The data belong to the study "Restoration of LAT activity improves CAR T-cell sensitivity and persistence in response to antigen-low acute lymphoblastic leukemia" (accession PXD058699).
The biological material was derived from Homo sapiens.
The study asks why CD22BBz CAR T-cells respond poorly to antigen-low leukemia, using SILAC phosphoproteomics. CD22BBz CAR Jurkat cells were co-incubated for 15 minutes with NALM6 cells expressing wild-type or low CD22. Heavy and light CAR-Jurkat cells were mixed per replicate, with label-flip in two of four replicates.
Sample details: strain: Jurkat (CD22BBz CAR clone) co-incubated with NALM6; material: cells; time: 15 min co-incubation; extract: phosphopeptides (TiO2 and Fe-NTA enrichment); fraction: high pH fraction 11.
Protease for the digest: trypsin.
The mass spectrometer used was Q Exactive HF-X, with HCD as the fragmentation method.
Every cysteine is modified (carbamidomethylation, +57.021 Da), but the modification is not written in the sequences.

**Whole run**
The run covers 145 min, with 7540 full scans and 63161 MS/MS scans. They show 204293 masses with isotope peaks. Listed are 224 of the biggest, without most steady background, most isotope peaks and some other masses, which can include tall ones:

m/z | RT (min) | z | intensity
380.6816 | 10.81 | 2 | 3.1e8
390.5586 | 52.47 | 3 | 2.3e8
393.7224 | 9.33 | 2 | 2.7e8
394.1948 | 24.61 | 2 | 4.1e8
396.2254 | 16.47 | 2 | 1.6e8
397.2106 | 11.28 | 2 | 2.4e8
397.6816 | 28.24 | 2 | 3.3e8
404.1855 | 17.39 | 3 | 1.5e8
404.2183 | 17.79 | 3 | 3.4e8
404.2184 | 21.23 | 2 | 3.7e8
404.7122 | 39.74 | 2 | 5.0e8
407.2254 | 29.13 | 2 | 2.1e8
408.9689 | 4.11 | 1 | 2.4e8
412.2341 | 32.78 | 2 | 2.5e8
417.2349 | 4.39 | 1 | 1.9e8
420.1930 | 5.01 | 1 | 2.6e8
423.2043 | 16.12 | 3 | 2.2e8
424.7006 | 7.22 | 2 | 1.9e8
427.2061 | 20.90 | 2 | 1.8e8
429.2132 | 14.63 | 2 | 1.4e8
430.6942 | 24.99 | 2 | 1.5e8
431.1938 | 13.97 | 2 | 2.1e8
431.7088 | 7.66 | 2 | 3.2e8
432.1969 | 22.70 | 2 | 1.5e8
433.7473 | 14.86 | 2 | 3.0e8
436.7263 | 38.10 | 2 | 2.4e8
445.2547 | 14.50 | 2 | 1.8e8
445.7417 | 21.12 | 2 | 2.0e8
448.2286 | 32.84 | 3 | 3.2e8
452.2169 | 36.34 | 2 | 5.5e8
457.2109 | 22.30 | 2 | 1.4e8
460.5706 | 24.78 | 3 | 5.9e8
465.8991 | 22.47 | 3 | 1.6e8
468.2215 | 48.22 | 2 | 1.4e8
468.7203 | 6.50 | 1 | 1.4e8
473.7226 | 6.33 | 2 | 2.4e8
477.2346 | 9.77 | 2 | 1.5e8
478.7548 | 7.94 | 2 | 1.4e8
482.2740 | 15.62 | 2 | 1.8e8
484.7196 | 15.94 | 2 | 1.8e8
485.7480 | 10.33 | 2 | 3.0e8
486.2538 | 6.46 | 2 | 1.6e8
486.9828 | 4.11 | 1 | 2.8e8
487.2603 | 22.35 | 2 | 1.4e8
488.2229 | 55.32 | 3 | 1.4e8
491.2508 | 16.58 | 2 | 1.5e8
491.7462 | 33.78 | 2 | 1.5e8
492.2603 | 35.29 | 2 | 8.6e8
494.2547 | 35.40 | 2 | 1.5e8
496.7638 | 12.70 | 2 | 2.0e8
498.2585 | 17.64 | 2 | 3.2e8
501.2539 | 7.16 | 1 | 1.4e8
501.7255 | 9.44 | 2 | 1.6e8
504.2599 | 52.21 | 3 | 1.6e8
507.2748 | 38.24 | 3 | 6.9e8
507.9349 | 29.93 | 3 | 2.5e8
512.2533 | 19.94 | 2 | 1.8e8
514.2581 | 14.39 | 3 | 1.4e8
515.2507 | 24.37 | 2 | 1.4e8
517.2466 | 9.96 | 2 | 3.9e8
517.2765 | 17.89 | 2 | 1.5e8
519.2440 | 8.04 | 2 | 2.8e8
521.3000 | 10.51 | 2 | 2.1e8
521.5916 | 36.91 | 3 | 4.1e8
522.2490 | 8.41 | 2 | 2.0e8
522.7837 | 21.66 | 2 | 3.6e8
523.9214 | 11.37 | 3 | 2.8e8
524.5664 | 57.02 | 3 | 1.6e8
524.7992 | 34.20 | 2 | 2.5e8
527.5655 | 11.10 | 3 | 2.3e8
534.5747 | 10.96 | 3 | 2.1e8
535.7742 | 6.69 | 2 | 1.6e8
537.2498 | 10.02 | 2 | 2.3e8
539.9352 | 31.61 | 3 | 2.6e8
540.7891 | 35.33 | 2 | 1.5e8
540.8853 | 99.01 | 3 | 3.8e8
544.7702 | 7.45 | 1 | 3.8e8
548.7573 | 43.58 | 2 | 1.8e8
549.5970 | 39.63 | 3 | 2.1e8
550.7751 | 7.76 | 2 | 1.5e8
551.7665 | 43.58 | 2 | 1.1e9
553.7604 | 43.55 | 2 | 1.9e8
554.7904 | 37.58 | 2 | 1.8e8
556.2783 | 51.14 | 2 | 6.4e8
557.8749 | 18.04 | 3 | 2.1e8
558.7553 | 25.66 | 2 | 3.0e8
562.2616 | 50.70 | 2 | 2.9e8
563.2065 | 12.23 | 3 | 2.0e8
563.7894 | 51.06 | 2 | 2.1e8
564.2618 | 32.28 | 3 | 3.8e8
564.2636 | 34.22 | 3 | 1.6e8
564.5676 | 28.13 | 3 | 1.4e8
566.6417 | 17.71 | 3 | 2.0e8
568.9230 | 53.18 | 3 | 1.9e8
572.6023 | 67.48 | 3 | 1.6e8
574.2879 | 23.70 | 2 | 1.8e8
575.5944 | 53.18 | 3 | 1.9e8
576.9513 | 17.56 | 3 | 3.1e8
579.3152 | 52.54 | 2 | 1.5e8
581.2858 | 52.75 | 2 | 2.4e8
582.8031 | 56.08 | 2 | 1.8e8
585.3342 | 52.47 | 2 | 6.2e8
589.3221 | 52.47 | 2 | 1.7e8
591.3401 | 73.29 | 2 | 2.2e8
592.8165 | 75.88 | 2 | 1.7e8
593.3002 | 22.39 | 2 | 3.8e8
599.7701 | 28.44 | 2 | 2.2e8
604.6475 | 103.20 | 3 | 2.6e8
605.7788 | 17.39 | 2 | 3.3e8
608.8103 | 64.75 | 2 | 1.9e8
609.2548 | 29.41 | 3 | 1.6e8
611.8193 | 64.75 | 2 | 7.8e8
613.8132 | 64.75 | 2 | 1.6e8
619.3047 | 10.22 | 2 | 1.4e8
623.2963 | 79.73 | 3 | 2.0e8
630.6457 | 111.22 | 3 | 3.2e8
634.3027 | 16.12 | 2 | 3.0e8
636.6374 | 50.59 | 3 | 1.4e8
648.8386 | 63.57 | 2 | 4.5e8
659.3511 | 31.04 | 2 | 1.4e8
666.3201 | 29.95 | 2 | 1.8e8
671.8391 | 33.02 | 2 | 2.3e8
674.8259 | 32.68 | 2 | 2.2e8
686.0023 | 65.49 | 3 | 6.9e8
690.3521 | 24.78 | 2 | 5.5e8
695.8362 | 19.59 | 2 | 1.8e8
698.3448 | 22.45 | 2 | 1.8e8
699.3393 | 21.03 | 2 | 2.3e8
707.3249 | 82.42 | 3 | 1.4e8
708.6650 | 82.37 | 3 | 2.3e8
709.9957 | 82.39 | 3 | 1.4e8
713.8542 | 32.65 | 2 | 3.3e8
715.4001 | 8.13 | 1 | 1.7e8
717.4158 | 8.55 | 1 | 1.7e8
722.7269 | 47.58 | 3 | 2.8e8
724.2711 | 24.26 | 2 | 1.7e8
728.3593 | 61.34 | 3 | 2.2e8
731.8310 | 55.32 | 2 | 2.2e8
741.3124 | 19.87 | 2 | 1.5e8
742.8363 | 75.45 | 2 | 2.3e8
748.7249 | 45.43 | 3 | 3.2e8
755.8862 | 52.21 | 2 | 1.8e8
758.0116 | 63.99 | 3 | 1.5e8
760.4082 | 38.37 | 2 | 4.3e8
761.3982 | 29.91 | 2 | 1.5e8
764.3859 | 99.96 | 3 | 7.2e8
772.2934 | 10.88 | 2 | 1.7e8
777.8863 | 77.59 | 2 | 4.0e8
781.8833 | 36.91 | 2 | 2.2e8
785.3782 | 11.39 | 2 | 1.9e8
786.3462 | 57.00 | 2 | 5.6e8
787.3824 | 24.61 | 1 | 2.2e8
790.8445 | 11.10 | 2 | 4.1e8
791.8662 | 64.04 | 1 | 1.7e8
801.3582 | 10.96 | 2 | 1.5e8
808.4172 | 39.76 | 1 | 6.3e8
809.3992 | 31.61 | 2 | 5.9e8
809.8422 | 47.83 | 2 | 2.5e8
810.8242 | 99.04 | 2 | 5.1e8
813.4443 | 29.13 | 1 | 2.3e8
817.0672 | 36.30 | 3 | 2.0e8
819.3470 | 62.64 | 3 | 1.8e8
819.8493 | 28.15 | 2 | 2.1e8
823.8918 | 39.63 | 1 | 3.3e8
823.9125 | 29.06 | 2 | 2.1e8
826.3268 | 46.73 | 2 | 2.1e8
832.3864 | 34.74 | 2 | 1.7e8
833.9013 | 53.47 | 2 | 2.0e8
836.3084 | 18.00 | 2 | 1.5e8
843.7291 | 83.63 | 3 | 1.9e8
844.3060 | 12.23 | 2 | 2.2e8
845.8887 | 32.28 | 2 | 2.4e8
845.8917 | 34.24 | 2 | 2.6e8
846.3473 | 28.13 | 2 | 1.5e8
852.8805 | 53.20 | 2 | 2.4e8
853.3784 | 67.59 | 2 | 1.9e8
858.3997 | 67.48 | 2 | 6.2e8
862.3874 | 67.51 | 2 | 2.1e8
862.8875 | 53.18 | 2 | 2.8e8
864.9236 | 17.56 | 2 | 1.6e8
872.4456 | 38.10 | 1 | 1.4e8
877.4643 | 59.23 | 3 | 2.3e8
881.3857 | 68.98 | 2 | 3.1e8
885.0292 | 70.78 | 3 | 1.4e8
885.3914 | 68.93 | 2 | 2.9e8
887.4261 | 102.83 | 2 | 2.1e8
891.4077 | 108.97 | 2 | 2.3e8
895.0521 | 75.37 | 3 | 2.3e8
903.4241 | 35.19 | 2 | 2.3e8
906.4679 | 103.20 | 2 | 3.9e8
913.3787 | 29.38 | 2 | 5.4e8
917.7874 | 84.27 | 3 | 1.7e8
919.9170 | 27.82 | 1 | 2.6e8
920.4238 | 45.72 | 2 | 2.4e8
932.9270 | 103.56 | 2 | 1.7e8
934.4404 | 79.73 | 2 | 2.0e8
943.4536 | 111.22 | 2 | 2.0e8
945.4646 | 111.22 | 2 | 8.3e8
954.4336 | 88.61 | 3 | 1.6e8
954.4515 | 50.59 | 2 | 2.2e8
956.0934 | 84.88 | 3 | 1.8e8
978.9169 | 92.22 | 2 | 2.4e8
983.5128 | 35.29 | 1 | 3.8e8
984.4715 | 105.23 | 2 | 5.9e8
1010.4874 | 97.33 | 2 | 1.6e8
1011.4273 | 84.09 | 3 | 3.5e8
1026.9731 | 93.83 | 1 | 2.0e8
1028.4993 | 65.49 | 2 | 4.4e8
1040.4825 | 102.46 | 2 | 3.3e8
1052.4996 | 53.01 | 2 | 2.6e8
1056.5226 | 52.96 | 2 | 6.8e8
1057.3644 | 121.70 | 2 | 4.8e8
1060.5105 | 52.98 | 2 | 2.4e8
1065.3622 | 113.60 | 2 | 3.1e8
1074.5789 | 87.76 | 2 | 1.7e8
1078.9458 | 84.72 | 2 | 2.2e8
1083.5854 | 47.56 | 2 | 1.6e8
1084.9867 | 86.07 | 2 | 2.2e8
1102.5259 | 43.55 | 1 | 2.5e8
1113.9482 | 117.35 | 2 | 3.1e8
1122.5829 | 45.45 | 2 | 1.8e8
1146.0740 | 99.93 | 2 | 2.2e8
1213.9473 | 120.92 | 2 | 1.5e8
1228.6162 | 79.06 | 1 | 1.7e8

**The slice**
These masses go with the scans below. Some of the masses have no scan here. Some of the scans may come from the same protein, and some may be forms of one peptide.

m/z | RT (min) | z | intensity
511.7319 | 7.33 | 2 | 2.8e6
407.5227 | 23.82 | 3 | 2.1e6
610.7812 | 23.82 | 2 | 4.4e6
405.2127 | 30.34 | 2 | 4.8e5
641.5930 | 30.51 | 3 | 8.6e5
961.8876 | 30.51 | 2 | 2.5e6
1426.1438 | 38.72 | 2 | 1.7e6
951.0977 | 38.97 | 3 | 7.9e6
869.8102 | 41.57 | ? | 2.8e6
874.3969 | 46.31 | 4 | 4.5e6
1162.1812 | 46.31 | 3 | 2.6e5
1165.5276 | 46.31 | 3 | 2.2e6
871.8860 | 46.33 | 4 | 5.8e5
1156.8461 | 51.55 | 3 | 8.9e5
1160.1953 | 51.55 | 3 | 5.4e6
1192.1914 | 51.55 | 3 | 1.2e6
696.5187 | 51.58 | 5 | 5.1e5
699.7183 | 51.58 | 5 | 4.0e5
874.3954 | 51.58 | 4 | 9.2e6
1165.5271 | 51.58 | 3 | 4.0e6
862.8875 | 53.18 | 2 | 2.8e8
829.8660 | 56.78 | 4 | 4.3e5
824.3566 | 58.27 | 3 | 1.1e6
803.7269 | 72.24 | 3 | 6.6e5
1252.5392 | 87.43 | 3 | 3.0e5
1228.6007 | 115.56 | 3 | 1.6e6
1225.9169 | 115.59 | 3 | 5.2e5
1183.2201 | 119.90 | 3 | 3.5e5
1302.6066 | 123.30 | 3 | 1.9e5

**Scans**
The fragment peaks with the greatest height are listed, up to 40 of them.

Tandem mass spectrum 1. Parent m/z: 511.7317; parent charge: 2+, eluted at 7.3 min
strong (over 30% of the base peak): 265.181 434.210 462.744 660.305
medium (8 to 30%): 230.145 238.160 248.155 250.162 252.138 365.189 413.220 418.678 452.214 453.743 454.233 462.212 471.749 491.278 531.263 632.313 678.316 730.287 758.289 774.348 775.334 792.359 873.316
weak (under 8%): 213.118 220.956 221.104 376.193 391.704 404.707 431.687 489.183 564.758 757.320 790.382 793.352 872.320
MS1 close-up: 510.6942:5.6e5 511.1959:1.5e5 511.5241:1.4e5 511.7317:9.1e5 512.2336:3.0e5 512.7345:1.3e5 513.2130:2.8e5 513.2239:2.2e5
Peptide: R[Label:13C(6)]SDS[Phospho]PENK[Label:2H(4)]
Certainty: very strong
Peaks accounted for: y2 (265.181), y4 (491.278), b2 (250.162), b3 (365.189), b6 (758.289), b7 (872.320), y2-NH3 (248.155), b4-H3PO4 (434.210), b5-H3PO4 (531.263), b6-H3PO4 (660.305), b7-H3PO4 (774.348), a6 (730.287), precursor-H3PO4++ (462.744)

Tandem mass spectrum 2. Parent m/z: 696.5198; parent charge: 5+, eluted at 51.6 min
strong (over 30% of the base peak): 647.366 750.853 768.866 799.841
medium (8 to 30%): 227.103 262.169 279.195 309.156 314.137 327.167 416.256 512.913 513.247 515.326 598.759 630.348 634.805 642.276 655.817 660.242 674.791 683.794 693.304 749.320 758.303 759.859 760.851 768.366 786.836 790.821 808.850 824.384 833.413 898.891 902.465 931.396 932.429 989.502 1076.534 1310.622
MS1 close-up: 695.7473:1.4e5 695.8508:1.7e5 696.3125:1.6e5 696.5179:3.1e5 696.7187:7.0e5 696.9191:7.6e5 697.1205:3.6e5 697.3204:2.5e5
Peptide: R[Label:13C(6)]TNS[Phospho]DSALHQSTMTPTQPESFSSGSQDVHQK[Label:2H(4)]
Certainty: weak
Lower-ranked matches: R[Label:13C(6)]T[Phospho]NSDSALHQSTMTPTQPESFSSGSQDVHQK[Label:2H(4)] [very weak]; R[Label:13C(6)]TNSDS[Phospho]ALHQSTMTPTQPESFSSGSQDVHQK[Label:2H(4)] [very weak]
Too few site-determining ions to place the modification firmly.
Peaks accounted for (top candidate): y2 (279.195), y3 (416.256), y4 (515.326), y5 (630.348), y8 (902.465), y9 (989.502), y10 (1076.534), y12 (1310.622), y12++ (655.817), y14++ (768.866), y14+++ (512.913), b5 (660.242), b8 (931.396), b10++ (598.759), b11++ (642.276), b14++ (808.850), y2-NH3 (262.169), y15-NH3++ (824.384), b8-H3PO4 (833.413), b12-H2O++ (683.794), b13-H2O++ (749.320), b14-H3PO4++ (759.859), b14-H2O++ (799.841), b16-H2O++ (898.891), int. PE (227.103), int. PTQ-H2O (309.156), int. PES (314.137), int. PTQ (327.167), y14+++ M+1 (513.247)

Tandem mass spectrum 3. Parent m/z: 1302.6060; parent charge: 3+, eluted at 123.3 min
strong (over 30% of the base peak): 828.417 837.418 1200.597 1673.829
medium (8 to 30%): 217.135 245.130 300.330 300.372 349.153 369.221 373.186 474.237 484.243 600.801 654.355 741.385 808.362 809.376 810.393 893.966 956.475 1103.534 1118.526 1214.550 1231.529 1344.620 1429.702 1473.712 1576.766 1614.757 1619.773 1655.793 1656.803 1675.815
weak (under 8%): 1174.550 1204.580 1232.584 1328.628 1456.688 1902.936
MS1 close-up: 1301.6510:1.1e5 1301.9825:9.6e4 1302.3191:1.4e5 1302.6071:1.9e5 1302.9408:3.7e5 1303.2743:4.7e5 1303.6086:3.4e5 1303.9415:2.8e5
Peptide: GQYYGGS[Phospho]LPNVNQIGSGTMDLPFQTPFQSSGLDTSR[Label:13C(6)]
Certainty: strong
Peaks accounted for: y3 (369.221), y4 (484.243), y6 (654.355), y7 (741.385), y8 (828.417), y9 (956.475), y10 (1103.534), y11 (1200.597), y11++ (600.801), y13 (1429.702), y14 (1576.766), y15 (1673.829), y15++ (837.418), y16++ (893.966), b3 (349.153), y15-H2O (1655.793), y15-NH3 (1656.803), b8-H3PO4 (808.362), b11-H3PO4 (1118.526), b12-H3PO4 (1232.584), b14-H3PO4 (1473.712), int. PF-CO (217.135), int. PF (245.130), int. PFQ (373.186), int. PFQT (474.237)

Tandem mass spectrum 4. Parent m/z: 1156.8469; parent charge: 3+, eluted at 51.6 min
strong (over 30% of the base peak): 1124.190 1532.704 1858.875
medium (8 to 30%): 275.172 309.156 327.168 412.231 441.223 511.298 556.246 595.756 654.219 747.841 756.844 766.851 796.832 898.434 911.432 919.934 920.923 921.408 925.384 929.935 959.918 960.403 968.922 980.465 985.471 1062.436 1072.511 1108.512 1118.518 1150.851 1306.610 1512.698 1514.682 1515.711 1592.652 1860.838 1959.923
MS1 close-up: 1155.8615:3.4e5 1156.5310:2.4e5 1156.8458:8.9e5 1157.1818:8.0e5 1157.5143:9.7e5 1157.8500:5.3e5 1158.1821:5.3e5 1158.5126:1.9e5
Peptide: RTNS[Phospho]DSALHQSTMTPTQPESFSSGSQDVHQK
Certainty: weak
Lower-ranked matches: RT[Phospho]NSDSALHQSTMTPTQPESFSSGSQDVHQK [very weak]
Too few site-determining ions to place the modification firmly.
Peaks accounted for (top candidate): y2 (275.172), y3 (412.231), y4 (511.298), y8 (898.434), y9 (985.471), y10 (1072.511), y12 (1306.610), y14 (1532.704), y14++ (766.851), y17 (1858.875), y17++ (929.935), y18 (1959.923), y18++ (980.465), b5 (654.219), b8 (925.384), b9 (1062.436), b10++ (595.756), b17++ (968.922), y14-H2O (1514.682), y17-H2O++ (920.923), y17-NH3++ (921.408), b4-H3PO4 (441.223), b5-H3PO4 (556.246), b14-H3PO4 (1512.698), b14-H2O (1592.652), b14-H3PO4++ (756.844), b14-H2O++ (796.832), b17-H3PO4++ (919.934), b17-H2O++ (959.918), b17-NH3++ (960.403), precursor-H3PO4+++ (1124.190), precursor-H2O+++ (1150.851), int. PTQ-H2O (309.156), int. PTQ (327.168)

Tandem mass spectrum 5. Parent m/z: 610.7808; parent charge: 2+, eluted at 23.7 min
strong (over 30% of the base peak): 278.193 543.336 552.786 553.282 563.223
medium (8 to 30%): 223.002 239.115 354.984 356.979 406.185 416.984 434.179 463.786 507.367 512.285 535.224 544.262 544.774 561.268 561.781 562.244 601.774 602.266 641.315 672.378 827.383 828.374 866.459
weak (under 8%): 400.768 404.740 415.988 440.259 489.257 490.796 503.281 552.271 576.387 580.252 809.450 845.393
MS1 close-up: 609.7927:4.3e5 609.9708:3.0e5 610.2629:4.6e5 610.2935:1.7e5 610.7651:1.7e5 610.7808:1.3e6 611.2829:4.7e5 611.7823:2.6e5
Peptide: QQGHEPVS[Phospho]PR[Label:13C(6)]
Certainty: very strong
Peaks accounted for: y2 (278.193), y4 (544.262), y5 (641.315), b5 (580.252), y5-H3PO4 (543.336), y6-H3PO4 (672.378), y7-H3PO4 (809.450), y8-H3PO4 (866.459), b2-H2O (239.115), b4-NH3 (434.179), b5-H2O (562.244), b5-NH3 (563.223), b8-H3PO4 (845.393), precursor-H3PO4++ (561.781), precursor-H2O++ (601.774), precursor-NH3++ (602.266)

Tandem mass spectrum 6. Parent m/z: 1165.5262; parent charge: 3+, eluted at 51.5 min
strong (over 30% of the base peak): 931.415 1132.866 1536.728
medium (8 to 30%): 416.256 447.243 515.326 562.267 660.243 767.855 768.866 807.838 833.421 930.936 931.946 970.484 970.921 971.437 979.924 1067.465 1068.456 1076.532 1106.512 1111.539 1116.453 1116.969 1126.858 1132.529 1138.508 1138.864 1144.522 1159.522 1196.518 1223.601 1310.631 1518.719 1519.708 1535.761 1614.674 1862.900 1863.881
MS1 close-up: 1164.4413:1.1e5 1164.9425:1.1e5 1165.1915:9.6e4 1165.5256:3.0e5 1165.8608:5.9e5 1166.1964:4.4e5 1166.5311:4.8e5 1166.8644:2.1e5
Peptide: R[Label:13C(6)]TNS[Phospho]DSALHQSTM[Oxidation]TPTQPESFSSGSQDVHQK[Label:2H(4)]
Certainty: weak
Lower-ranked matches: R[Label:13C(6)]T[Phospho]NSDSALHQSTM[Oxidation]TPTQPESFSSGSQDVHQK[Label:2H(4)] [very weak]
Too few site-determining ions to place the modification firmly.
Peaks accounted for (top candidate): y3 (416.256), y4 (515.326), y10 (1076.532), y11 (1223.601), y12 (1310.631), y14 (1536.728), y14++ (768.866), y17 (1862.900), y17++ (931.946), y20++ (1106.512), b5 (660.243), b9 (1068.456), b10 (1196.518), b17++ (979.924), y14-H2O (1518.719), y14-NH3 (1519.708), b4-H3PO4 (447.243), b5-H3PO4 (562.267), b8-H3PO4 (833.421), b9-H3PO4 (970.484), b14-H2O (1614.674), b14-H3PO4++ (767.855), b14-H2O++ (807.838), b17-H3PO4++ (930.936), b17-H2O++ (970.921), precursor-H3PO4+++ (1132.866), precursor-H2O+++ (1159.522)

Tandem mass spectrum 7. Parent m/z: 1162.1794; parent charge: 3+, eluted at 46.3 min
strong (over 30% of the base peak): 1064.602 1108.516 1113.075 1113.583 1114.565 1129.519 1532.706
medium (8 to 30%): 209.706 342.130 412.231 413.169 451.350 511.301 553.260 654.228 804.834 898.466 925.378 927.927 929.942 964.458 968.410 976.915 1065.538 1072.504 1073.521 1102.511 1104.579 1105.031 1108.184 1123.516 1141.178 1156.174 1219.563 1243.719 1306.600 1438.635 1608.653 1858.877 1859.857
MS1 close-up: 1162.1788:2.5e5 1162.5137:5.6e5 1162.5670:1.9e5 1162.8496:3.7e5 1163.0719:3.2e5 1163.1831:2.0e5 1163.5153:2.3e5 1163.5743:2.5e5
Peptide: RTNS[Phospho]DSALHQSTM[Oxidation]TPTQPESFSSGSQDVHQK
Certainty: weak
Lower-ranked matches: RT[Phospho]NSDSALHQSTM[Oxidation]TPTQPESFSSGSQDVHQK [very weak]; RTNSDS[Phospho]ALHQSTM[Oxidation]TPTQPESFSSGSQDVHQK [very weak]
Too few site-determining ions to place the modification firmly.
Peaks accounted for (top candidate): y3 (412.231), y4 (511.301), y10 (1072.504), y11 (1219.563), y12 (1306.600), y14 (1532.706), y17 (1858.877), y17++ (929.942), b5 (654.228), b8 (925.378), b17++ (976.915), b9-H3PO4 (964.458), b14-H2O (1608.653), b14-H2O++ (804.834), b17-H3PO4++ (927.927), b17-NH3++ (968.410), b27-H3PO4++ (1438.635), precursor-H3PO4+++ (1129.519), precursor-H2O+++ (1156.174), int. PTQPE (553.260)

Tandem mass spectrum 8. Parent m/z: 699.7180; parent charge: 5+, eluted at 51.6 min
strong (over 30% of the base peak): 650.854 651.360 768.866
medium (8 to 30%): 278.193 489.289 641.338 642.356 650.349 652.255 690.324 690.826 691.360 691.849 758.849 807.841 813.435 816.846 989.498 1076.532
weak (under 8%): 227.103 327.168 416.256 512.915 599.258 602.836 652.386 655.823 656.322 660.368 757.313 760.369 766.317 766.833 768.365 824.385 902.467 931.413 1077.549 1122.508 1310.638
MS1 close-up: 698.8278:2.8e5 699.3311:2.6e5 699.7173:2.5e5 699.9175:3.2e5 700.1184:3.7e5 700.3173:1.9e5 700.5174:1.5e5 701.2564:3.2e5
Peptide: R[Label:13C(6)]TNSDS[Phospho]ALHQSTM[Oxidation]TPTQPESFSSGSQDVHQK[Label:2H(4)]
Certainty: very weak
Lower-ranked matches: R[Label:13C(6)]TNS[Phospho]DSALHQSTM[Oxidation]TPTQPESFSSGSQDVHQK[Label:2H(4)] [very weak]; R[Label:13C(6)]TNSDSALHQS[Phospho]TM[Oxidation]TPTQPESFSSGSQDVHQK[Label:2H(4)] [very weak]; R[Label:13C(6)]T[Phospho]NSDSALHQSTM[Oxidation]TPTQPESFSSGSQDVHQK[Label:2H(4)] [very weak]
Too few site-determining ions to place the modification firmly.
Peaks accounted for (top candidate): y3 (416.256), y8 (902.467), y9 (989.498), y10 (1076.532), y12 (1310.638), y12++ (655.823), y14++ (768.866), y14+++ (512.915), b8 (931.413), b13++ (766.317), b14++ (816.846), y15-NH3++ (824.385), b13-H2O++ (757.313), b14-H2O++ (807.841), int. PTQ (327.168), y12++ M+1 (656.322)

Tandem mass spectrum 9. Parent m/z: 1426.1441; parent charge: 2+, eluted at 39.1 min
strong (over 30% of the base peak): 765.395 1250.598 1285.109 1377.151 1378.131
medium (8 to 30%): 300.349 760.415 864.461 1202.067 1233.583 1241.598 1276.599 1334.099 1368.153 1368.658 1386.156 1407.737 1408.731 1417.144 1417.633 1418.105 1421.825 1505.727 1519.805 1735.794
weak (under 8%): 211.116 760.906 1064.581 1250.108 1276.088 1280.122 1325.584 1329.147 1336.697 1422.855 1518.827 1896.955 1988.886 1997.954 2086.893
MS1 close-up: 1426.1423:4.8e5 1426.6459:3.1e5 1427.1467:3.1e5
Peptide: SPS[Phospho]PGPNHTSNSSNASNATVVPQNSSAR[Label:13C(6)]
Certainty: moderate
Lower-ranked matches: S[Phospho]PSPGPNHTSNSSNASNATVVPQNSSAR[Label:13C(6)] [very weak]
Too few site-determining ions to place the modification firmly.
Peaks accounted for (top candidate): y7 (765.395), y8 (864.461), y10 (1064.581), y13 (1336.697), y14 (1407.737), y20 (1997.954), y24++ (1202.067), y25++ (1250.598), y26++ (1334.099), b21 (2086.893), y25-H2O++ (1241.598), y26-H3PO4++ (1285.109), y26-NH3++ (1325.584), b21-H3PO4 (1988.886), precursor-H3PO4++ (1377.151), precursor-H2O++ (1417.144), precursor-NH3++ (1417.633), y14 M+1 (1408.731)

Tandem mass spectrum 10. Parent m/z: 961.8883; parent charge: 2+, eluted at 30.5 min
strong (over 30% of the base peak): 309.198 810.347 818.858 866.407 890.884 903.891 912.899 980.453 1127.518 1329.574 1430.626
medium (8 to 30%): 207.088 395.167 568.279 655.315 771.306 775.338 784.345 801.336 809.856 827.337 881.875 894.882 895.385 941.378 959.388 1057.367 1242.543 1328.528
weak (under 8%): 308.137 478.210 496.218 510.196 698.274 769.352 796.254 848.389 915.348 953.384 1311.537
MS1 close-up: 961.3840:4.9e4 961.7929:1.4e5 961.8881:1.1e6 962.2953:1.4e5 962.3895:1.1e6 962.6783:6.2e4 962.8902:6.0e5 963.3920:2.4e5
Peptide: STS[Phospho]HTSDFNPNSGSDQR[Label:13C(6)]
Certainty: moderate
Lower-ranked matches: S[Phospho]TSHTSDFNPNSGSDQR[Label:13C(6)] [very weak]; ST[Phospho]SHTSDFNPNSGSDQR[Label:13C(6)] [very weak]
Too few site-determining ions to place the modification firmly.
Peaks accounted for (top candidate): y2 (309.198), y5 (568.279), y6 (655.315), y7 (769.352), y8 (866.407), y9 (980.453), y10 (1127.518), y11 (1242.543), y12 (1329.574), y13 (1430.626), y14++ (784.345), b7 (796.254), b9 (1057.367), y8-H2O (848.389), y14-H2O++ (775.338), y15-H3PO4++ (818.858), b4-H3PO4 (395.167), b5-H3PO4 (496.218), b7-H3PO4 (698.274), b9-H3PO4 (959.388), precursor-H3PO4++ (912.899), precursor-NH3++ (953.384)

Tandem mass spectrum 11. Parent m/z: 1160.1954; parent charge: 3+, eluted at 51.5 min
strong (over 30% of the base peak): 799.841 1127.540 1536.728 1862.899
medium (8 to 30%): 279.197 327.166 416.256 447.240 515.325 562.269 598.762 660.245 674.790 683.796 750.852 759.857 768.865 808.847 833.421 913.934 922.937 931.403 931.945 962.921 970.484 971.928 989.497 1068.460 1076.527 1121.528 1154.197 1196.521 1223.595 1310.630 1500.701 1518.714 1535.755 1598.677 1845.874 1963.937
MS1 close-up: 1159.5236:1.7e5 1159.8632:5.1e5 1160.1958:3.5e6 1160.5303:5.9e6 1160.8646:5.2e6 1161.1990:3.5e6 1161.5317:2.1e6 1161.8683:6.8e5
Peptide: R[Label:13C(6)]TNS[Phospho]DSALHQSTMTPTQPESFSSGSQDVHQK[Label:2H(4)]
Certainty: weak
Lower-ranked matches: R[Label:13C(6)]T[Phospho]NSDSALHQSTMTPTQPESFSSGSQDVHQK[Label:2H(4)] [weak]
Too few site-determining ions to place the modification firmly.
Peaks accounted for (top candidate): y2 (279.197), y3 (416.256), y4 (515.325), y9 (989.497), y10 (1076.527), y11 (1223.595), y12 (1310.630), y14 (1536.728), y14++ (768.865), y17 (1862.899), y17++ (931.945), y18 (1963.937), b5 (660.245), b8 (931.403), b9 (1068.460), b10 (1196.521), b10++ (598.762), b14++ (808.847), b17++ (971.928), y17-NH3 (1845.874), b4-H3PO4 (447.240), b5-H3PO4 (562.269), b8-H3PO4 (833.421), b9-H3PO4 (970.484), b12-H2O++ (683.796), b14-H3PO4 (1518.714), b14-H2O (1598.677), b14-H3PO4++ (759.857), b14-H2O++ (799.841), b17-H3PO4++ (922.937), b17-H2O++ (962.921), precursor-H3PO4+++ (1127.540), precursor-H2O+++ (1154.197), int. PTQ (327.166)

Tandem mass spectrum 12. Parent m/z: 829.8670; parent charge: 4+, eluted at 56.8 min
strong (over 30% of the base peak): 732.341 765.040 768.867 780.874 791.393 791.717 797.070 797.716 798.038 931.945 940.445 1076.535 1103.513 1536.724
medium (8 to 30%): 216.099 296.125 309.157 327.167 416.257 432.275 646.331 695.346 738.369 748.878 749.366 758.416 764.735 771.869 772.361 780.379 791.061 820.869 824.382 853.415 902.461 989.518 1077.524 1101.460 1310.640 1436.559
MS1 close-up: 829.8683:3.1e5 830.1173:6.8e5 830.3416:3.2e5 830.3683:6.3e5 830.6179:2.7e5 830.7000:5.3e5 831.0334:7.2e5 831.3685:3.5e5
Peptide: TNS[Phospho]DSALHQSTMTPTQPESFSSGSQDVHQK[Label:2H(4)]
Certainty: very weak
Lower-ranked matches: TNSDS[Phospho]ALHQSTMTPTQPESFSSGSQDVHQK[Label:2H(4)] [very weak]; TNSDSALHQS[Phospho]TMTPTQPESFSSGSQDVHQK[Label:2H(4)] [very weak]; TNSDSALHQSTMT[Phospho]PTQPESFSSGSQDVHQK[Label:2H(4)] [very weak]
Too few site-determining ions to place the modification firmly.
Peaks accounted for (top candidate): y3 (416.257), y6 (758.416), y8 (902.461), y10 (1076.535), y12 (1310.640), y14 (1536.724), y14++ (768.867), y17++ (931.945), y26+++ (940.445), b2 (216.099), y15-NH3++ (824.382), b13-H2O (1436.559), int. PTQ-H2O (309.157), int. PTQ (327.167)

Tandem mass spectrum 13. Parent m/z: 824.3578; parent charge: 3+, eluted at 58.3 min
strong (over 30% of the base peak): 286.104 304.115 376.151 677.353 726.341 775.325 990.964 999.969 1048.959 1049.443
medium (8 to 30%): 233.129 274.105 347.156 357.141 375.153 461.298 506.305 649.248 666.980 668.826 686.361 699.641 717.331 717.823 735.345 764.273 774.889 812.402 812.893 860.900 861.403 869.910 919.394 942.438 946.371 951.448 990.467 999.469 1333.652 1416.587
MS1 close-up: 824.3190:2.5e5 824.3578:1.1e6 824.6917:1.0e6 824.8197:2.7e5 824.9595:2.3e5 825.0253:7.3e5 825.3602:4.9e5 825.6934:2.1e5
Peptide: TSDAPYDSADDWSEHIS[Phospho]SSGK[Label:2H(4)]K[Label:2H(4)]
Certainty: very weak
Lower-ranked matches: TSDAPYDSADDWSEHISS[Phospho]SGK[Label:2H(4)]K[Label:2H(4)] [very weak]; TSDAPYDSADDWSEHISSS[Phospho]GK[Label:2H(4)]K[Label:2H(4)] [very weak]; TSDAPYDSADDWS[Phospho]EHISSSGK[Label:2H(4)]K[Label:2H(4)] [very weak]
Too few site-determining ions to place the modification firmly.
Peaks accounted for (top candidate): y11 (1333.652), y18++ (1048.959), b3 (304.115), b4 (375.153), y15-H3PO4++ (812.402), y16-H3PO4++ (869.910), y17-H3PO4++ (951.448), y18-H3PO4++ (999.969), b3-H2O (286.104), b4-H2O (357.141), a4 (347.156), int. SDA (274.105), int. PYD (376.151), int. PYDSAD (649.248)

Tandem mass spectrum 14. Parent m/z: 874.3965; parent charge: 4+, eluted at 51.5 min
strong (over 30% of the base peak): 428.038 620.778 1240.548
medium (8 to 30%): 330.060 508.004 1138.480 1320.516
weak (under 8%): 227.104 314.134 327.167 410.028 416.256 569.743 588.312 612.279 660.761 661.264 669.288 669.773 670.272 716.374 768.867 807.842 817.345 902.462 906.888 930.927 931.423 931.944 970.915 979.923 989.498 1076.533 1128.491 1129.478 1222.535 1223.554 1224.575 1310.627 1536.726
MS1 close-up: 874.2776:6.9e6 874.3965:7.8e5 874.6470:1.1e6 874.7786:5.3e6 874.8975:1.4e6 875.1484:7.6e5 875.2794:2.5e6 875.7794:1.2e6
Peptide: R[Label:13C(6)]TNSDSALHQSTM[Oxidation]T[Phospho]PTQPESFSSGSQDVHQK[Label:2H(4)]
Certainty: very weak
Lower-ranked matches: R[Label:13C(6)]TNSDSALHQS[Phospho]TM[Oxidation]TPTQPESFSSGSQDVHQK[Label:2H(4)] [very weak]; R[Label:13C(6)]TNS[Phospho]DSALHQSTM[Oxidation]TPTQPESFSSGSQDVHQK[Label:2H(4)] [very weak]; R[Label:13C(6)]TNSDS[Phospho]ALHQSTM[Oxidation]TPTQPESFSSGSQDVHQK[Label:2H(4)] [very weak]
Too few site-determining ions to place the modification firmly.
Peaks accounted for (top candidate): y3 (416.256), y8 (902.462), y9 (989.498), y10 (1076.533), y12 (1310.627), y14 (1536.726), y14++ (768.867), y17++ (931.944), b17++ (979.923), b14-H2O++ (807.842), b16-H2O++ (906.888), b17-H3PO4++ (930.927), b17-H2O++ (970.915), b17-H3PO4++ M+1 (931.423)

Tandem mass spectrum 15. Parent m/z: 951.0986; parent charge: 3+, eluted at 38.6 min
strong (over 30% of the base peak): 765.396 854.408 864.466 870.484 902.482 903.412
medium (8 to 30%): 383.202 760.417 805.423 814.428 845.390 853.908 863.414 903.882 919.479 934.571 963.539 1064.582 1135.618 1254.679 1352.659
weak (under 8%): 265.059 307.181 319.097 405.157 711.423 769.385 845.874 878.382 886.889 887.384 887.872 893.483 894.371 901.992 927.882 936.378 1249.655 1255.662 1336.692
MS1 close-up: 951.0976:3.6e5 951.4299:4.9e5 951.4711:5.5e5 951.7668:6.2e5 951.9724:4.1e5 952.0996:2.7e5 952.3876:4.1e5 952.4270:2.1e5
Peptide: S[Phospho]PSPGPNHTSNSSNASNATVVPQNSSAR[Label:13C(6)]
Certainty: weak
Lower-ranked matches: SPS[Phospho]PGPNHTSNSSNASNATVVPQNSSAR[Label:13C(6)] [very weak]
Too few site-determining ions to place the modification firmly.
Peaks accounted for (top candidate): y7 (765.396), y7++ (383.202), y8 (864.466), y9 (963.539), y10 (1064.582), y11 (1135.618), y12 (1249.655), y13 (1336.692), b2 (265.059)

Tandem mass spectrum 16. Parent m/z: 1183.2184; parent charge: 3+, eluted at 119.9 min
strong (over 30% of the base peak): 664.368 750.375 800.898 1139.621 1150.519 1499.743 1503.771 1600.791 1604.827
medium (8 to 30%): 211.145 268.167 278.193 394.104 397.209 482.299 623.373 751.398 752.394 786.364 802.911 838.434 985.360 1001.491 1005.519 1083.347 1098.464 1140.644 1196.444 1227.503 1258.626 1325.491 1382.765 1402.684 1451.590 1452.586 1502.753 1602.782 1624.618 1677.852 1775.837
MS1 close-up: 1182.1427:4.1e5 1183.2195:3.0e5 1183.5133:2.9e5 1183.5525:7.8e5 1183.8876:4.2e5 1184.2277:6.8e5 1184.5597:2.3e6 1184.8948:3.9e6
Peptide: LDDQS[Phospho]EDEALELEGPLITPGSGSIYSSPGLYSK
Certainty: strong
Peaks accounted for: y3 (397.209), y6 (664.368), y7 (751.398), y8 (838.434), y9 (1001.491), y12 (1258.626), y14 (1402.684), y15 (1499.743), y15++ (750.375), y16 (1600.791), y16++ (800.898), b9 (1083.347), b10 (1196.444), b11 (1325.491), b14 (1624.618), b10-H3PO4 (1098.464), b11-H3PO4 (1227.503), int. PL (211.145), int. GPL (268.167)

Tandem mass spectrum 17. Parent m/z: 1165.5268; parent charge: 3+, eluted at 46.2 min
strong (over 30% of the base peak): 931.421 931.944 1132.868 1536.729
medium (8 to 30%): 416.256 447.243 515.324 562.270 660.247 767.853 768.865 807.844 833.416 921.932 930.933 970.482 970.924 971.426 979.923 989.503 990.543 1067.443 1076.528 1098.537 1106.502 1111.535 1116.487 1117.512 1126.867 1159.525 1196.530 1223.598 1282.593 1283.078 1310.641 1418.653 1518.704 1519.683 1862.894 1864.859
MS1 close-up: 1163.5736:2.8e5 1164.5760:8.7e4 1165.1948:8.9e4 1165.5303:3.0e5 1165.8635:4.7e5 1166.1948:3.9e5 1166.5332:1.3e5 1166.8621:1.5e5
Peptide: R[Label:13C(6)]TNS[Phospho]DSALHQSTM[Oxidation]TPTQPESFSSGSQDVHQK[Label:2H(4)]
Certainty: weak
Lower-ranked matches: R[Label:13C(6)]T[Phospho]NSDSALHQSTM[Oxidation]TPTQPESFSSGSQDVHQK[Label:2H(4)] [very weak]
Too few site-determining ions to place the modification firmly.
Peaks accounted for (top candidate): y3 (416.256), y4 (515.324), y9 (989.503), y10 (1076.528), y11 (1223.598), y12 (1310.641), y14 (1536.729), y14++ (768.865), y17 (1862.894), y17++ (931.944), y20++ (1106.502), y23++ (1282.593), b5 (660.247), b10 (1196.530), b17++ (979.923), y14-H2O (1518.704), y14-NH3 (1519.683), b4-H3PO4 (447.243), b5-H3PO4 (562.270), b8-H3PO4 (833.416), b9-H3PO4 (970.482), b10-H3PO4 (1098.537), b14-H3PO4++ (767.853), b14-H2O++ (807.844), b17-H3PO4++ (930.933), b17-H2O++ (970.924), precursor-H3PO4+++ (1132.868), precursor-H2O+++ (1159.525), b17-H2O++ M+1 (971.426)

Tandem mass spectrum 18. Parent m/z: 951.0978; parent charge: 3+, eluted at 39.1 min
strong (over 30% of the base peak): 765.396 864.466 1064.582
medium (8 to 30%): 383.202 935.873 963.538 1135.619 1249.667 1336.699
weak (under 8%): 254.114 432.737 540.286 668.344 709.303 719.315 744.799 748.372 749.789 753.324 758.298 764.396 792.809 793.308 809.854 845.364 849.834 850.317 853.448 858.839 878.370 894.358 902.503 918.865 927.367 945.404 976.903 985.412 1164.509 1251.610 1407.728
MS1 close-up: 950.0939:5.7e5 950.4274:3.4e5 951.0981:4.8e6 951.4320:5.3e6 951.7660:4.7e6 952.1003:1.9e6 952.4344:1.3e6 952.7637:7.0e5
Peptide: S[Phospho]PSPGPNHTSNSSNASNATVVPQNSSAR[Label:13C(6)]
Certainty: very weak
Lower-ranked matches: SPS[Phospho]PGPNHTSNSSNASNATVVPQNSSAR[Label:13C(6)] [very weak]; SPSPGPNHTSNS[Phospho]SNASNATVVPQNSSAR[Label:13C(6)] [very weak]; SPSPGPNHTSNSS[Phospho]NASNATVVPQNSSAR[Label:13C(6)] [very weak]
Too few site-determining ions to place the modification firmly.
Peaks accounted for (top candidate): y5 (540.286), y6 (668.344), y7 (765.396), y7++ (383.202), y8 (864.466), y8++ (432.737), y9 (963.538), y10 (1064.582), y11 (1135.619), y12 (1249.667), y13 (1336.699), y14 (1407.728), b15++ (758.298), b17++ (858.839), b18++ (894.358), y7-NH3 (748.372), b3-H3PO4 (254.114), b15-H3PO4++ (709.303), b15-NH3++ (749.789), b16-H2O++ (792.809), b16-NH3++ (793.308), b17-H3PO4++ (809.854), b17-H2O++ (849.834), b17-NH3++ (850.317), b18-H3PO4++ (845.364), b19-H2O++ (935.873), b20-H2O++ (985.412)

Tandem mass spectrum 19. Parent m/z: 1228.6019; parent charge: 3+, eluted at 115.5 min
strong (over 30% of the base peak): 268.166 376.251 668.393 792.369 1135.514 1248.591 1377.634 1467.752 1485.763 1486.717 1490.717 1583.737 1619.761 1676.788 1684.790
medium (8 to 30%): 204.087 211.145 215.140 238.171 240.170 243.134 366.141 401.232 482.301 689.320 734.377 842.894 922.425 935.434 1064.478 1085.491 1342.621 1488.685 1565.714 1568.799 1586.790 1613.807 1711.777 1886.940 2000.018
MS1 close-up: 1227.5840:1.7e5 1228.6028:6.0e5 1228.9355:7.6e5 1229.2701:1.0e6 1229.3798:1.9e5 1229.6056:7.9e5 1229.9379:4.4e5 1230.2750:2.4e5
Peptide: K[Label:2H(4)]LDDQSEDEALELEGPLITPGSGSIYSS[Phospho]PGLYSK[Label:2H(4)]
Certainty: moderate
Lower-ranked matches: K[Label:2H(4)]LDDQSEDEALELEGPLITPGSGSIYS[Phospho]SPGLYSK[Label:2H(4)] [very weak]
Too few site-determining ions to place the modification firmly.
Peaks accounted for (top candidate): y2 (238.171), y3 (401.232), y6 (668.393), y8 (922.425), y9 (1085.491), y12 (1342.621), y15 (1583.737), y15++ (792.369), y16 (1684.790), y16++ (842.894), b8 (935.434), b9 (1064.478), b10 (1135.514), b11 (1248.591), b12 (1377.634), b12++ (689.320), b13 (1490.717), b14 (1619.761), b15 (1676.788), b17 (1886.940), b18 (2000.018), y15-H3PO4 (1485.763), y15-H2O (1565.714), y16-H3PO4 (1586.790), y28-NH3++ (1488.685), int. PL (211.145), int. IT (215.140), int. LE (243.134), int. GPL (268.166)

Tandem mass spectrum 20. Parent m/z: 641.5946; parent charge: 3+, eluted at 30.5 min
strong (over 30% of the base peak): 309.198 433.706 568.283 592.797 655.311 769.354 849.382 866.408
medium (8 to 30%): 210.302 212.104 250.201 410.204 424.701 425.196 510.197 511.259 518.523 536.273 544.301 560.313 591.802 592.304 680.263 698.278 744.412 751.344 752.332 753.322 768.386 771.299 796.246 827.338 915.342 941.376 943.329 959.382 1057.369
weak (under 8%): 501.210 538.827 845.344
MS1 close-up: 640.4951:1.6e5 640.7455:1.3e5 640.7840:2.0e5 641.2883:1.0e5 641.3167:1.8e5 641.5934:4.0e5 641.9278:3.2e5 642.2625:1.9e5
Peptide: S[Phospho]TSHTSDFNPNSGSDQR[Label:13C(6)]
Certainty: very weak
Lower-ranked matches: STS[Phospho]HTSDFNPNSGSDQR[Label:13C(6)] [very weak]; STSHTS[Phospho]DFNPNSGSDQR[Label:13C(6)] [very weak]; STSHT[Phospho]SDFNPNSGSDQR[Label:13C(6)] [very weak]
Too few site-determining ions to place the modification firmly.
Peaks accounted for (top candidate): y2 (309.198), y4 (511.259), y5 (568.283), y6 (655.311), y7 (769.354), y8 (866.408), y8++ (433.706), b7 (796.246), b8 (943.329), b9 (1057.369), y7-H2O (751.344), y7-NH3 (752.332), y8-NH3 (849.382), y8-H2O++ (424.701), y8-NH3++ (425.196), b7-H3PO4 (698.278), b8-H3PO4 (845.344), b9-H3PO4 (959.382), int. NP (212.104)

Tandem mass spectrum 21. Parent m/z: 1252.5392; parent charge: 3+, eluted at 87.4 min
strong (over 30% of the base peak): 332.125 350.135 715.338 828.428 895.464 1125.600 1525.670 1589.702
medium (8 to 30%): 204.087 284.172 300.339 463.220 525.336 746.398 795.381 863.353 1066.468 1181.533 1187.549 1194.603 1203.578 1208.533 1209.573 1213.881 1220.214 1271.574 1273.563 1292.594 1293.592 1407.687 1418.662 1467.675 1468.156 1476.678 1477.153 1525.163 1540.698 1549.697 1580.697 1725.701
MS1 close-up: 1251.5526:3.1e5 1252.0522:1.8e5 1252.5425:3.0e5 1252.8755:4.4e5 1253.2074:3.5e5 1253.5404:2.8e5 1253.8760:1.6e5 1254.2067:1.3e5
Peptide: DSFIENSSSNCTSGSS[Phospho]KPNSPSIS[Phospho]PSILSNTEHK
Certainty: very weak
Lower-ranked matches: DSFIENS[Phospho]SSNCTSGSSKPNSPSIS[Phospho]PSILSNTEHK [very weak]; DSFIENSS[Phospho]SNCTSGSSKPNSPSIS[Phospho]PSILSNTEHK [very weak]; DSFIENSSS[Phospho]NCTSGSSKPNSPSIS[Phospho]PSILSNTEHK [very weak]
Too few site-determining ions to place the modification firmly.
Peaks accounted for (top candidate): y2 (284.172), y6 (715.338), y7 (828.428), y10 (1125.600), y11 (1292.594), y14++ (795.381), b3 (350.135), b4 (463.220), y11-H3PO4 (1194.603), y14-H3PO4++ (746.398), y17-H3PO4++ (895.464), y28-H3PO4++ (1476.678), b3-H2O (332.125), b8-NH3 (863.353), y11 M+1 (1293.592)

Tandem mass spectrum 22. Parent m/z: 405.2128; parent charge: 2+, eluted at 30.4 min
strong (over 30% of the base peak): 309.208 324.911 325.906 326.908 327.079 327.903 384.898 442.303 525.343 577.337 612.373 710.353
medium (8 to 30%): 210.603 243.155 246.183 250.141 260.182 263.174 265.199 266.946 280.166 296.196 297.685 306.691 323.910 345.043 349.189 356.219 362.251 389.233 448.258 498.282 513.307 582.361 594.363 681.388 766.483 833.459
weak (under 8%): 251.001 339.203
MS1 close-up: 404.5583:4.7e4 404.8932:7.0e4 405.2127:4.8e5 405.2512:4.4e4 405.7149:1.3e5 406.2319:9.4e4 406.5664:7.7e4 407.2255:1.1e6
Peptide: VST[Phospho]PVVK
Certainty: moderate
Peaks accounted for: y2 (246.183), y4 (442.303), y6 (710.353), y5-H3PO4 (525.343), y5-H3PO4++ (263.174), y6-H3PO4 (612.373), y6-H3PO4++ (306.691), precursor-H3PO4++ (356.219), int. PVV (296.196)

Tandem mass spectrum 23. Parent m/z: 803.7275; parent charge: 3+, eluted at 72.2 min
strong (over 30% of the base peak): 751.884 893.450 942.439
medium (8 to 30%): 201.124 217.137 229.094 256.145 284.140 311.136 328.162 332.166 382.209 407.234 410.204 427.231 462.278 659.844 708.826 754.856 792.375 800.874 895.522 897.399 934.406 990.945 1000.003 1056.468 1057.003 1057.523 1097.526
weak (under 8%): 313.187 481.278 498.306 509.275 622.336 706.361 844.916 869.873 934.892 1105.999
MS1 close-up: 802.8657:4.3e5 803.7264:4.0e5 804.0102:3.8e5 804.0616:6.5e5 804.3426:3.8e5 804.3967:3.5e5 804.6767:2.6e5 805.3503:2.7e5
Peptide: VVNGGVPWPSPCPS[Phospho]PSSR[Label:13C(6)]PPSR[Label:13C(6)]
Certainty: moderate
Peaks accounted for: y4 (462.278), y8 (895.522), y12++ (708.826), y14++ (800.874), y16++ (942.439), b3 (313.187), b5 (427.231), y12-H3PO4++ (659.844), y14-H3PO4++ (751.884), y15-H3PO4++ (844.916), y16-H3PO4++ (893.450), y19-H3PO4++ (1000.003), b5-NH3 (410.204), b6-NH3 (509.275), int. NGG (229.094), int. PW-CO (256.145), int. PW (284.140), int. VNGG (328.162)

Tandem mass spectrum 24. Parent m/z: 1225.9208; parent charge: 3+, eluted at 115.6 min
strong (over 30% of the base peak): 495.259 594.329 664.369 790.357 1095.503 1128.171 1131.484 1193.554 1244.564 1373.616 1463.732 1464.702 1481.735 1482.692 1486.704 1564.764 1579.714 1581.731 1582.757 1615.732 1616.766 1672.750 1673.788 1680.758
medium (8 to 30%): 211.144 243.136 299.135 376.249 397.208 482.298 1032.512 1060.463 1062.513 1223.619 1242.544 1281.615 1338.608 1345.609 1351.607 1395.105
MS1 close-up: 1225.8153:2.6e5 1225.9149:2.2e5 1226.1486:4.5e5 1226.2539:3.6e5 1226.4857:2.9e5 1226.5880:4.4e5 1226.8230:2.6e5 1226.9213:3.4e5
Peptide: KLDDQSEDEALELEGPLITPGSGSIYSS[Phospho]PGLYSK
Certainty: weak
Lower-ranked matches: KLDDQSEDEALELEGPLITPGSGSIYS[Phospho]SPGLYSK [very weak]; KLDDQSEDEALELEGPLITPGSGS[Phospho]IYSSPGLYSK [very weak]; KLDDQSEDEALELEGPLITPGSGSIY[Phospho]SSPGLYSK [very weak]
Too few site-determining ions to place the modification firmly.
Peaks accounted for (top candidate): y3 (397.208), y6 (664.369), y12 (1338.608), y15 (1579.714), y15++ (790.357), y16 (1680.758), y21++ (1095.503), b9 (1060.463), b10 (1131.484), b11 (1244.564), b12 (1373.616), b13 (1486.704), b14 (1615.732), b15 (1672.750), y15-H3PO4 (1481.735), y16-H3PO4 (1582.757), a12 (1345.609), int. PL (211.144), int. LE (243.136), int. PGSG (299.135)

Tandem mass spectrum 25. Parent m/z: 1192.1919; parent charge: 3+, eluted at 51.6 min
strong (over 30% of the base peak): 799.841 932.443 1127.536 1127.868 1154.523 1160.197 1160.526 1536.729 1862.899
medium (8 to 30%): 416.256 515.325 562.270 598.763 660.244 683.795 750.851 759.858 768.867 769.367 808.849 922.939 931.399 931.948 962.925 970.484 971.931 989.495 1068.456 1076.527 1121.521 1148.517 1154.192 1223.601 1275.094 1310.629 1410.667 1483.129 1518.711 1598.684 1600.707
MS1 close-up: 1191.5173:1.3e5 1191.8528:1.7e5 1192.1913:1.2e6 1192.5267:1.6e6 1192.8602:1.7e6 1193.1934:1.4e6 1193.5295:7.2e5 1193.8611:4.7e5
Peptide: R[Label:13C(6)]TNS[Phospho]DSALHQS[Phospho]TM[Oxidation]TPTQPESFSSGSQDVHQK[Label:2H(4)]
Certainty: very weak
Lower-ranked matches: R[Label:13C(6)]T[Phospho]NSDSALHQS[Phospho]TM[Oxidation]TPTQPESFSSGSQDVHQK[Label:2H(4)] [very weak]; R[Label:13C(6)]TNS[Phospho]DSALHQSTM[Oxidation]T[Phospho]PTQPESFSSGSQDVHQK[Label:2H(4)] [very weak]; R[Label:13C(6)]TNS[Phospho]DSALHQST[Phospho]M[Oxidation]TPTQPESFSSGSQDVHQK[Label:2H(4)] [very weak]
Too few site-determining ions to place the modification firmly.
Peaks accounted for (top candidate): y3 (416.256), y4 (515.325), y9 (989.495), y10 (1076.527), y11 (1223.601), y12 (1310.629), y14 (1536.729), y14++ (768.867), y17 (1862.899), y17++ (931.948), b5 (660.244), b8 (931.399), b9 (1068.456), b10++ (598.763), y14-H2O (1518.711), y14-H2O++ (759.858), y17-H2O++ (922.939), b5-H3PO4 (562.270), b9-H3PO4 (970.484), b12-H3PO4++ (683.795), y14++ M+1 (769.367), y17++ M+1 (932.443)

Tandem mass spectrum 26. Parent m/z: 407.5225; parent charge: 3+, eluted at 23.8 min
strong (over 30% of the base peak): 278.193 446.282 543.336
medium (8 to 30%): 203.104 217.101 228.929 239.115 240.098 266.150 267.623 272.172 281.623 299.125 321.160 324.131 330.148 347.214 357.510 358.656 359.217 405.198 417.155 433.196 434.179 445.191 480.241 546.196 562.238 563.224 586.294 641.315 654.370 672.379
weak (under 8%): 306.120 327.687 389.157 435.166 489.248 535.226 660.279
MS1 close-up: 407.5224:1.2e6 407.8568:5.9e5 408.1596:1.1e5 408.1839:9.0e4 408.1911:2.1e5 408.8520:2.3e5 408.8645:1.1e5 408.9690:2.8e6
Peptide: QQGHEPVS[Phospho]PR[Label:13C(6)]
Certainty: very strong
Peaks accounted for: y2 (278.193), y3 (445.191), y5 (641.315), y5++ (321.160), y3-H3PO4 (347.214), y4-H3PO4 (446.282), y5-H3PO4 (543.336), y5-H3PO4++ (272.172), y6-H3PO4 (672.379), b2-H2O (239.115), b2-NH3 (240.098), b4-H2O (433.196), b4-NH3 (434.179), b4-H2O++ (217.101), b5-H2O (562.238), b5-NH3 (563.224), b5-H2O++ (281.623), b6-NH3 (660.279), b6-H2O++ (330.148), int. GHE-H2O (306.120), int. GHE (324.131)

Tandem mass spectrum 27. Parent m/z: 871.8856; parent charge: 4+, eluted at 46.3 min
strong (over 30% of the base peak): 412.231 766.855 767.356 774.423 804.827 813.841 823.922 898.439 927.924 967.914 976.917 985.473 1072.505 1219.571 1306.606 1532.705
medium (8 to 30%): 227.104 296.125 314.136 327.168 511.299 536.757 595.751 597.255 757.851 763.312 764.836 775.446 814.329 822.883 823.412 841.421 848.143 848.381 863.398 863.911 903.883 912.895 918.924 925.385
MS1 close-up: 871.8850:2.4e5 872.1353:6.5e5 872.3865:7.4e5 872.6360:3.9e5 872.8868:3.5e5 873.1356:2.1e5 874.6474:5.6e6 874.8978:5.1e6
Peptide: RTNSDS[Phospho]ALHQSTM[Oxidation]TPTQPESFSSGSQDVHQK
Certainty: weak
Lower-ranked matches: RTNS[Phospho]DSALHQSTM[Oxidation]TPTQPESFSSGSQDVHQK [very weak]; RT[Phospho]NSDSALHQSTM[Oxidation]TPTQPESFSSGSQDVHQK [very weak]
Too few site-determining ions to place the modification firmly.
Peaks accounted for (top candidate): y3 (412.231), y4 (511.299), y7 (841.421), y8 (898.439), y9 (985.473), y10 (1072.505), y10++ (536.757), y11 (1219.571), y12 (1306.606), y14 (1532.705), y14++ (766.855), b8 (925.385), b10++ (595.751), b13++ (763.312), b14++ (813.841), b16++ (912.895), b17++ (976.917), y7-H2O (823.412), y14-H2O++ (757.851), b14-H2O++ (804.827), b16-H2O++ (903.883), b17-H3PO4++ (927.924), b17-H2O++ (967.914), int. PE (227.104), int. PES-H2O (296.125), int. PES (314.136), int. PTQ (327.168), y14++ M+1 (767.356)

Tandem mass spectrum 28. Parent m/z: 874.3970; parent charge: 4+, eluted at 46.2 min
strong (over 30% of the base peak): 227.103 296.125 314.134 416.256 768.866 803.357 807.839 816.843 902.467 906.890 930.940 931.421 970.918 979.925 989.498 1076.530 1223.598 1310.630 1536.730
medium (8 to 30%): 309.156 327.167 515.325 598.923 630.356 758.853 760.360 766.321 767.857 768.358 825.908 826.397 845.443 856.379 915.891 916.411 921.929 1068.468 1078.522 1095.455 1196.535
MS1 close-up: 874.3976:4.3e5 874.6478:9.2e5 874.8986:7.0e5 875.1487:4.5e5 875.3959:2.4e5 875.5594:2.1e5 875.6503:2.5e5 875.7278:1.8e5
Peptide: R[Label:13C(6)]TNSDS[Phospho]ALHQSTM[Oxidation]TPTQPESFSSGSQDVHQK[Label:2H(4)]
Certainty: weak
Lower-ranked matches: R[Label:13C(6)]TNS[Phospho]DSALHQSTM[Oxidation]TPTQPESFSSGSQDVHQK[Label:2H(4)] [very weak]; R[Label:13C(6)]T[Phospho]NSDSALHQSTM[Oxidation]TPTQPESFSSGSQDVHQK[Label:2H(4)] [very weak]
Too few site-determining ions to place the modification firmly.
Peaks accounted for (top candidate): y3 (416.256), y4 (515.325), y5 (630.356), y7 (845.443), y8 (902.467), y9 (989.498), y10 (1076.530), y11 (1223.598), y12 (1310.630), y14 (1536.730), y14++ (768.866), b9 (1068.468), b13++ (766.321), b14++ (816.843), b16++ (915.891), b17++ (979.925), y14-NH3++ (760.360), b14-H3PO4++ (767.857), b14-H2O++ (807.839), b16-H2O++ (906.890), b17-H3PO4++ (930.940), b17-H2O++ (970.918), int. PE (227.103), int. PES-H2O (296.125), int. PTQ-H2O (309.156), int. PES (314.134), int. PTQ (327.167), b14-H3PO4++ M+1 (768.358)

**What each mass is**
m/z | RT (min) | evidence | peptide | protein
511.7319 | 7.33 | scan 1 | R[Label:13C(6)]SDS[Phospho]PENK[Label:2H(4)] | WAC
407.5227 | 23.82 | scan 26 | QQGHEPVS[Phospho]PR[Label:13C(6)] | WAC
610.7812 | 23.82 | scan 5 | QQGHEPVS[Phospho]PR[Label:13C(6)] | WAC
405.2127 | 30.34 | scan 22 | VST[Phospho]PVVK (uncertain) | WAC, if the peptide is right
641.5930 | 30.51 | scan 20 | S[Phospho]TSHTSDFNPNSGSDQR[Label:13C(6)] (site uncertain) | ATXN2
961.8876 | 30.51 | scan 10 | STS[Phospho]HTSDFNPNSGSDQR[Label:13C(6)] (site uncertain) | ATXN2
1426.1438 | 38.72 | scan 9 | SPS[Phospho]PGPNHTSNSSNASNATVVPQNSSAR[Label:13C(6)] (site uncertain) | WAC
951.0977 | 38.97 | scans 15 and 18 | S[Phospho]PSPGPNHTSNSSNASNATVVPQNSSAR[Label:13C(6)] (uncertain) | WAC, if the peptide is right
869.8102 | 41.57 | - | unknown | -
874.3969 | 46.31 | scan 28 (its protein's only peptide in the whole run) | R[Label:13C(6)]TNSDS[Phospho]ALHQSTM[Oxidation]TPTQPESFSSGSQDVHQK[Label:2H(4)] (site uncertain) | CRTC1 (rests on one peptide)
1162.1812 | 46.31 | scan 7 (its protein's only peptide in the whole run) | RTNS[Phospho]DSALHQSTM[Oxidation]TPTQPESFSSGSQDVHQK (site uncertain) | CRTC1 (rests on one peptide)
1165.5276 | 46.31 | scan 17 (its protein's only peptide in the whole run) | R[Label:13C(6)]TNS[Phospho]DSALHQSTM[Oxidation]TPTQPESFSSGSQDVHQK[Label:2H(4)] (site uncertain) | CRTC1 (rests on one peptide)
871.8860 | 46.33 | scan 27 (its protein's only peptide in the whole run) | RTNSDS[Phospho]ALHQSTM[Oxidation]TPTQPESFSSGSQDVHQK (site uncertain) | CRTC1 (rests on one peptide)
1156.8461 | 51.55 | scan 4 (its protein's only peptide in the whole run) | RTNS[Phospho]DSALHQSTMTPTQPESFSSGSQDVHQK (site uncertain) | CRTC1 (rests on one peptide)
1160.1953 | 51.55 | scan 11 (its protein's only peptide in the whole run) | R[Label:13C(6)]TNS[Phospho]DSALHQSTMTPTQPESFSSGSQDVHQK[Label:2H(4)] (site uncertain) | CRTC1 (rests on one peptide)
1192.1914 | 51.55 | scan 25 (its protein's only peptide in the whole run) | R[Label:13C(6)]TNS[Phospho]DSALHQS[Phospho]TM[Oxidation]TPTQPESFSSGSQDVHQK[Label:2H(4)] (only a guess) | CRTC1, if the peptide is right (rests on one peptide)
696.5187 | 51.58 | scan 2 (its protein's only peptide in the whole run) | R[Label:13C(6)]TNS[Phospho]DSALHQSTMTPTQPESFSSGSQDVHQK[Label:2H(4)] (site uncertain) | CRTC1 (rests on one peptide)
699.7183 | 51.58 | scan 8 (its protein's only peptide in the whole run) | R[Label:13C(6)]TNSDS[Phospho]ALHQSTM[Oxidation]TPTQPESFSSGSQDVHQK[Label:2H(4)] (only a guess) | CRTC1, if the peptide is right (rests on one peptide)
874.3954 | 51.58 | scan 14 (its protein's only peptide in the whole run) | R[Label:13C(6)]TNSDSALHQSTM[Oxidation]T[Phospho]PTQPESFSSGSQDVHQK[Label:2H(4)] (only a guess) | CRTC1, if the peptide is right (rests on one peptide)
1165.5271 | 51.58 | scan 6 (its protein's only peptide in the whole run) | R[Label:13C(6)]TNS[Phospho]DSALHQSTM[Oxidation]TPTQPESFSSGSQDVHQK[Label:2H(4)] (site uncertain) | CRTC1 (rests on one peptide)
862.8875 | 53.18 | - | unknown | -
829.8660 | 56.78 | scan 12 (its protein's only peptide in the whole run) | TNS[Phospho]DSALHQSTMTPTQPESFSSGSQDVHQK[Label:2H(4)] (only a guess) | CRTC1, if the peptide is right (rests on one peptide)
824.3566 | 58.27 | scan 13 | TSDAPYDSADDWSEHIS[Phospho]SSGK[Label:2H(4)]K[Label:2H(4)] (site uncertain) | WAC
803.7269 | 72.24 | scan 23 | VVNGGVPWPSPCPS[Phospho]PSSR[Label:13C(6)]PPSR[Label:13C(6)] (uncertain) | ATXN2, if the peptide is right
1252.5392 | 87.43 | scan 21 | DSFIENSSSNCTSGSS[Phospho]KPNSPSIS[Phospho]PSILSNTEHK (only a guess) | ATXN2, if the peptide is right
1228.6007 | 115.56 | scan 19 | K[Label:2H(4)]LDDQSEDEALELEGPLITPGSGSIYSS[Phospho]PGLYSK[Label:2H(4)] (site uncertain) | FERMT2
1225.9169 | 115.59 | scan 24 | KLDDQSEDEALELEGPLITPGSGSIYSS[Phospho]PGLYSK (site uncertain) | FERMT2
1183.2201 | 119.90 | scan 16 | LDDQS[Phospho]EDEALELEGPLITPGSGSIYSSPGLYSK | FERMT2
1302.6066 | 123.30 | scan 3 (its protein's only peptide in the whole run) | GQYYGGS[Phospho]LPNVNQIGSGTMDLPFQTPFQSSGLDTSR[Label:13C(6)] | CRTC1 (rests on one peptide)

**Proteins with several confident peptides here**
- Scans 1, 5, 9, 13 and 26: 4 peptides of WW domain-containing adapter protein with coiled-coil (WAC, Q9BTA9). These scans cover residues 61-68, 124-145, 504-513 and 523-550 of its 647 residues. Scans 15, 18 and 22 may belong here too.
- Scans 2, 3, 4, 6, 7, 11, 17, 27 and 28: 2 peptides of CREB-regulated transcription coactivator 1 (CRTC1, Q6UUV9). These scans cover residues 58-93 and 148-178 of its 634 residues. Scans 8, 12, 14 and 25 may belong here too.
- Scans 16, 19 and 24: 2 peptides of Fermitin family homolog 2 (FERMT2, Q96AC1). These scans cover residues 154-187 of its 680 residues.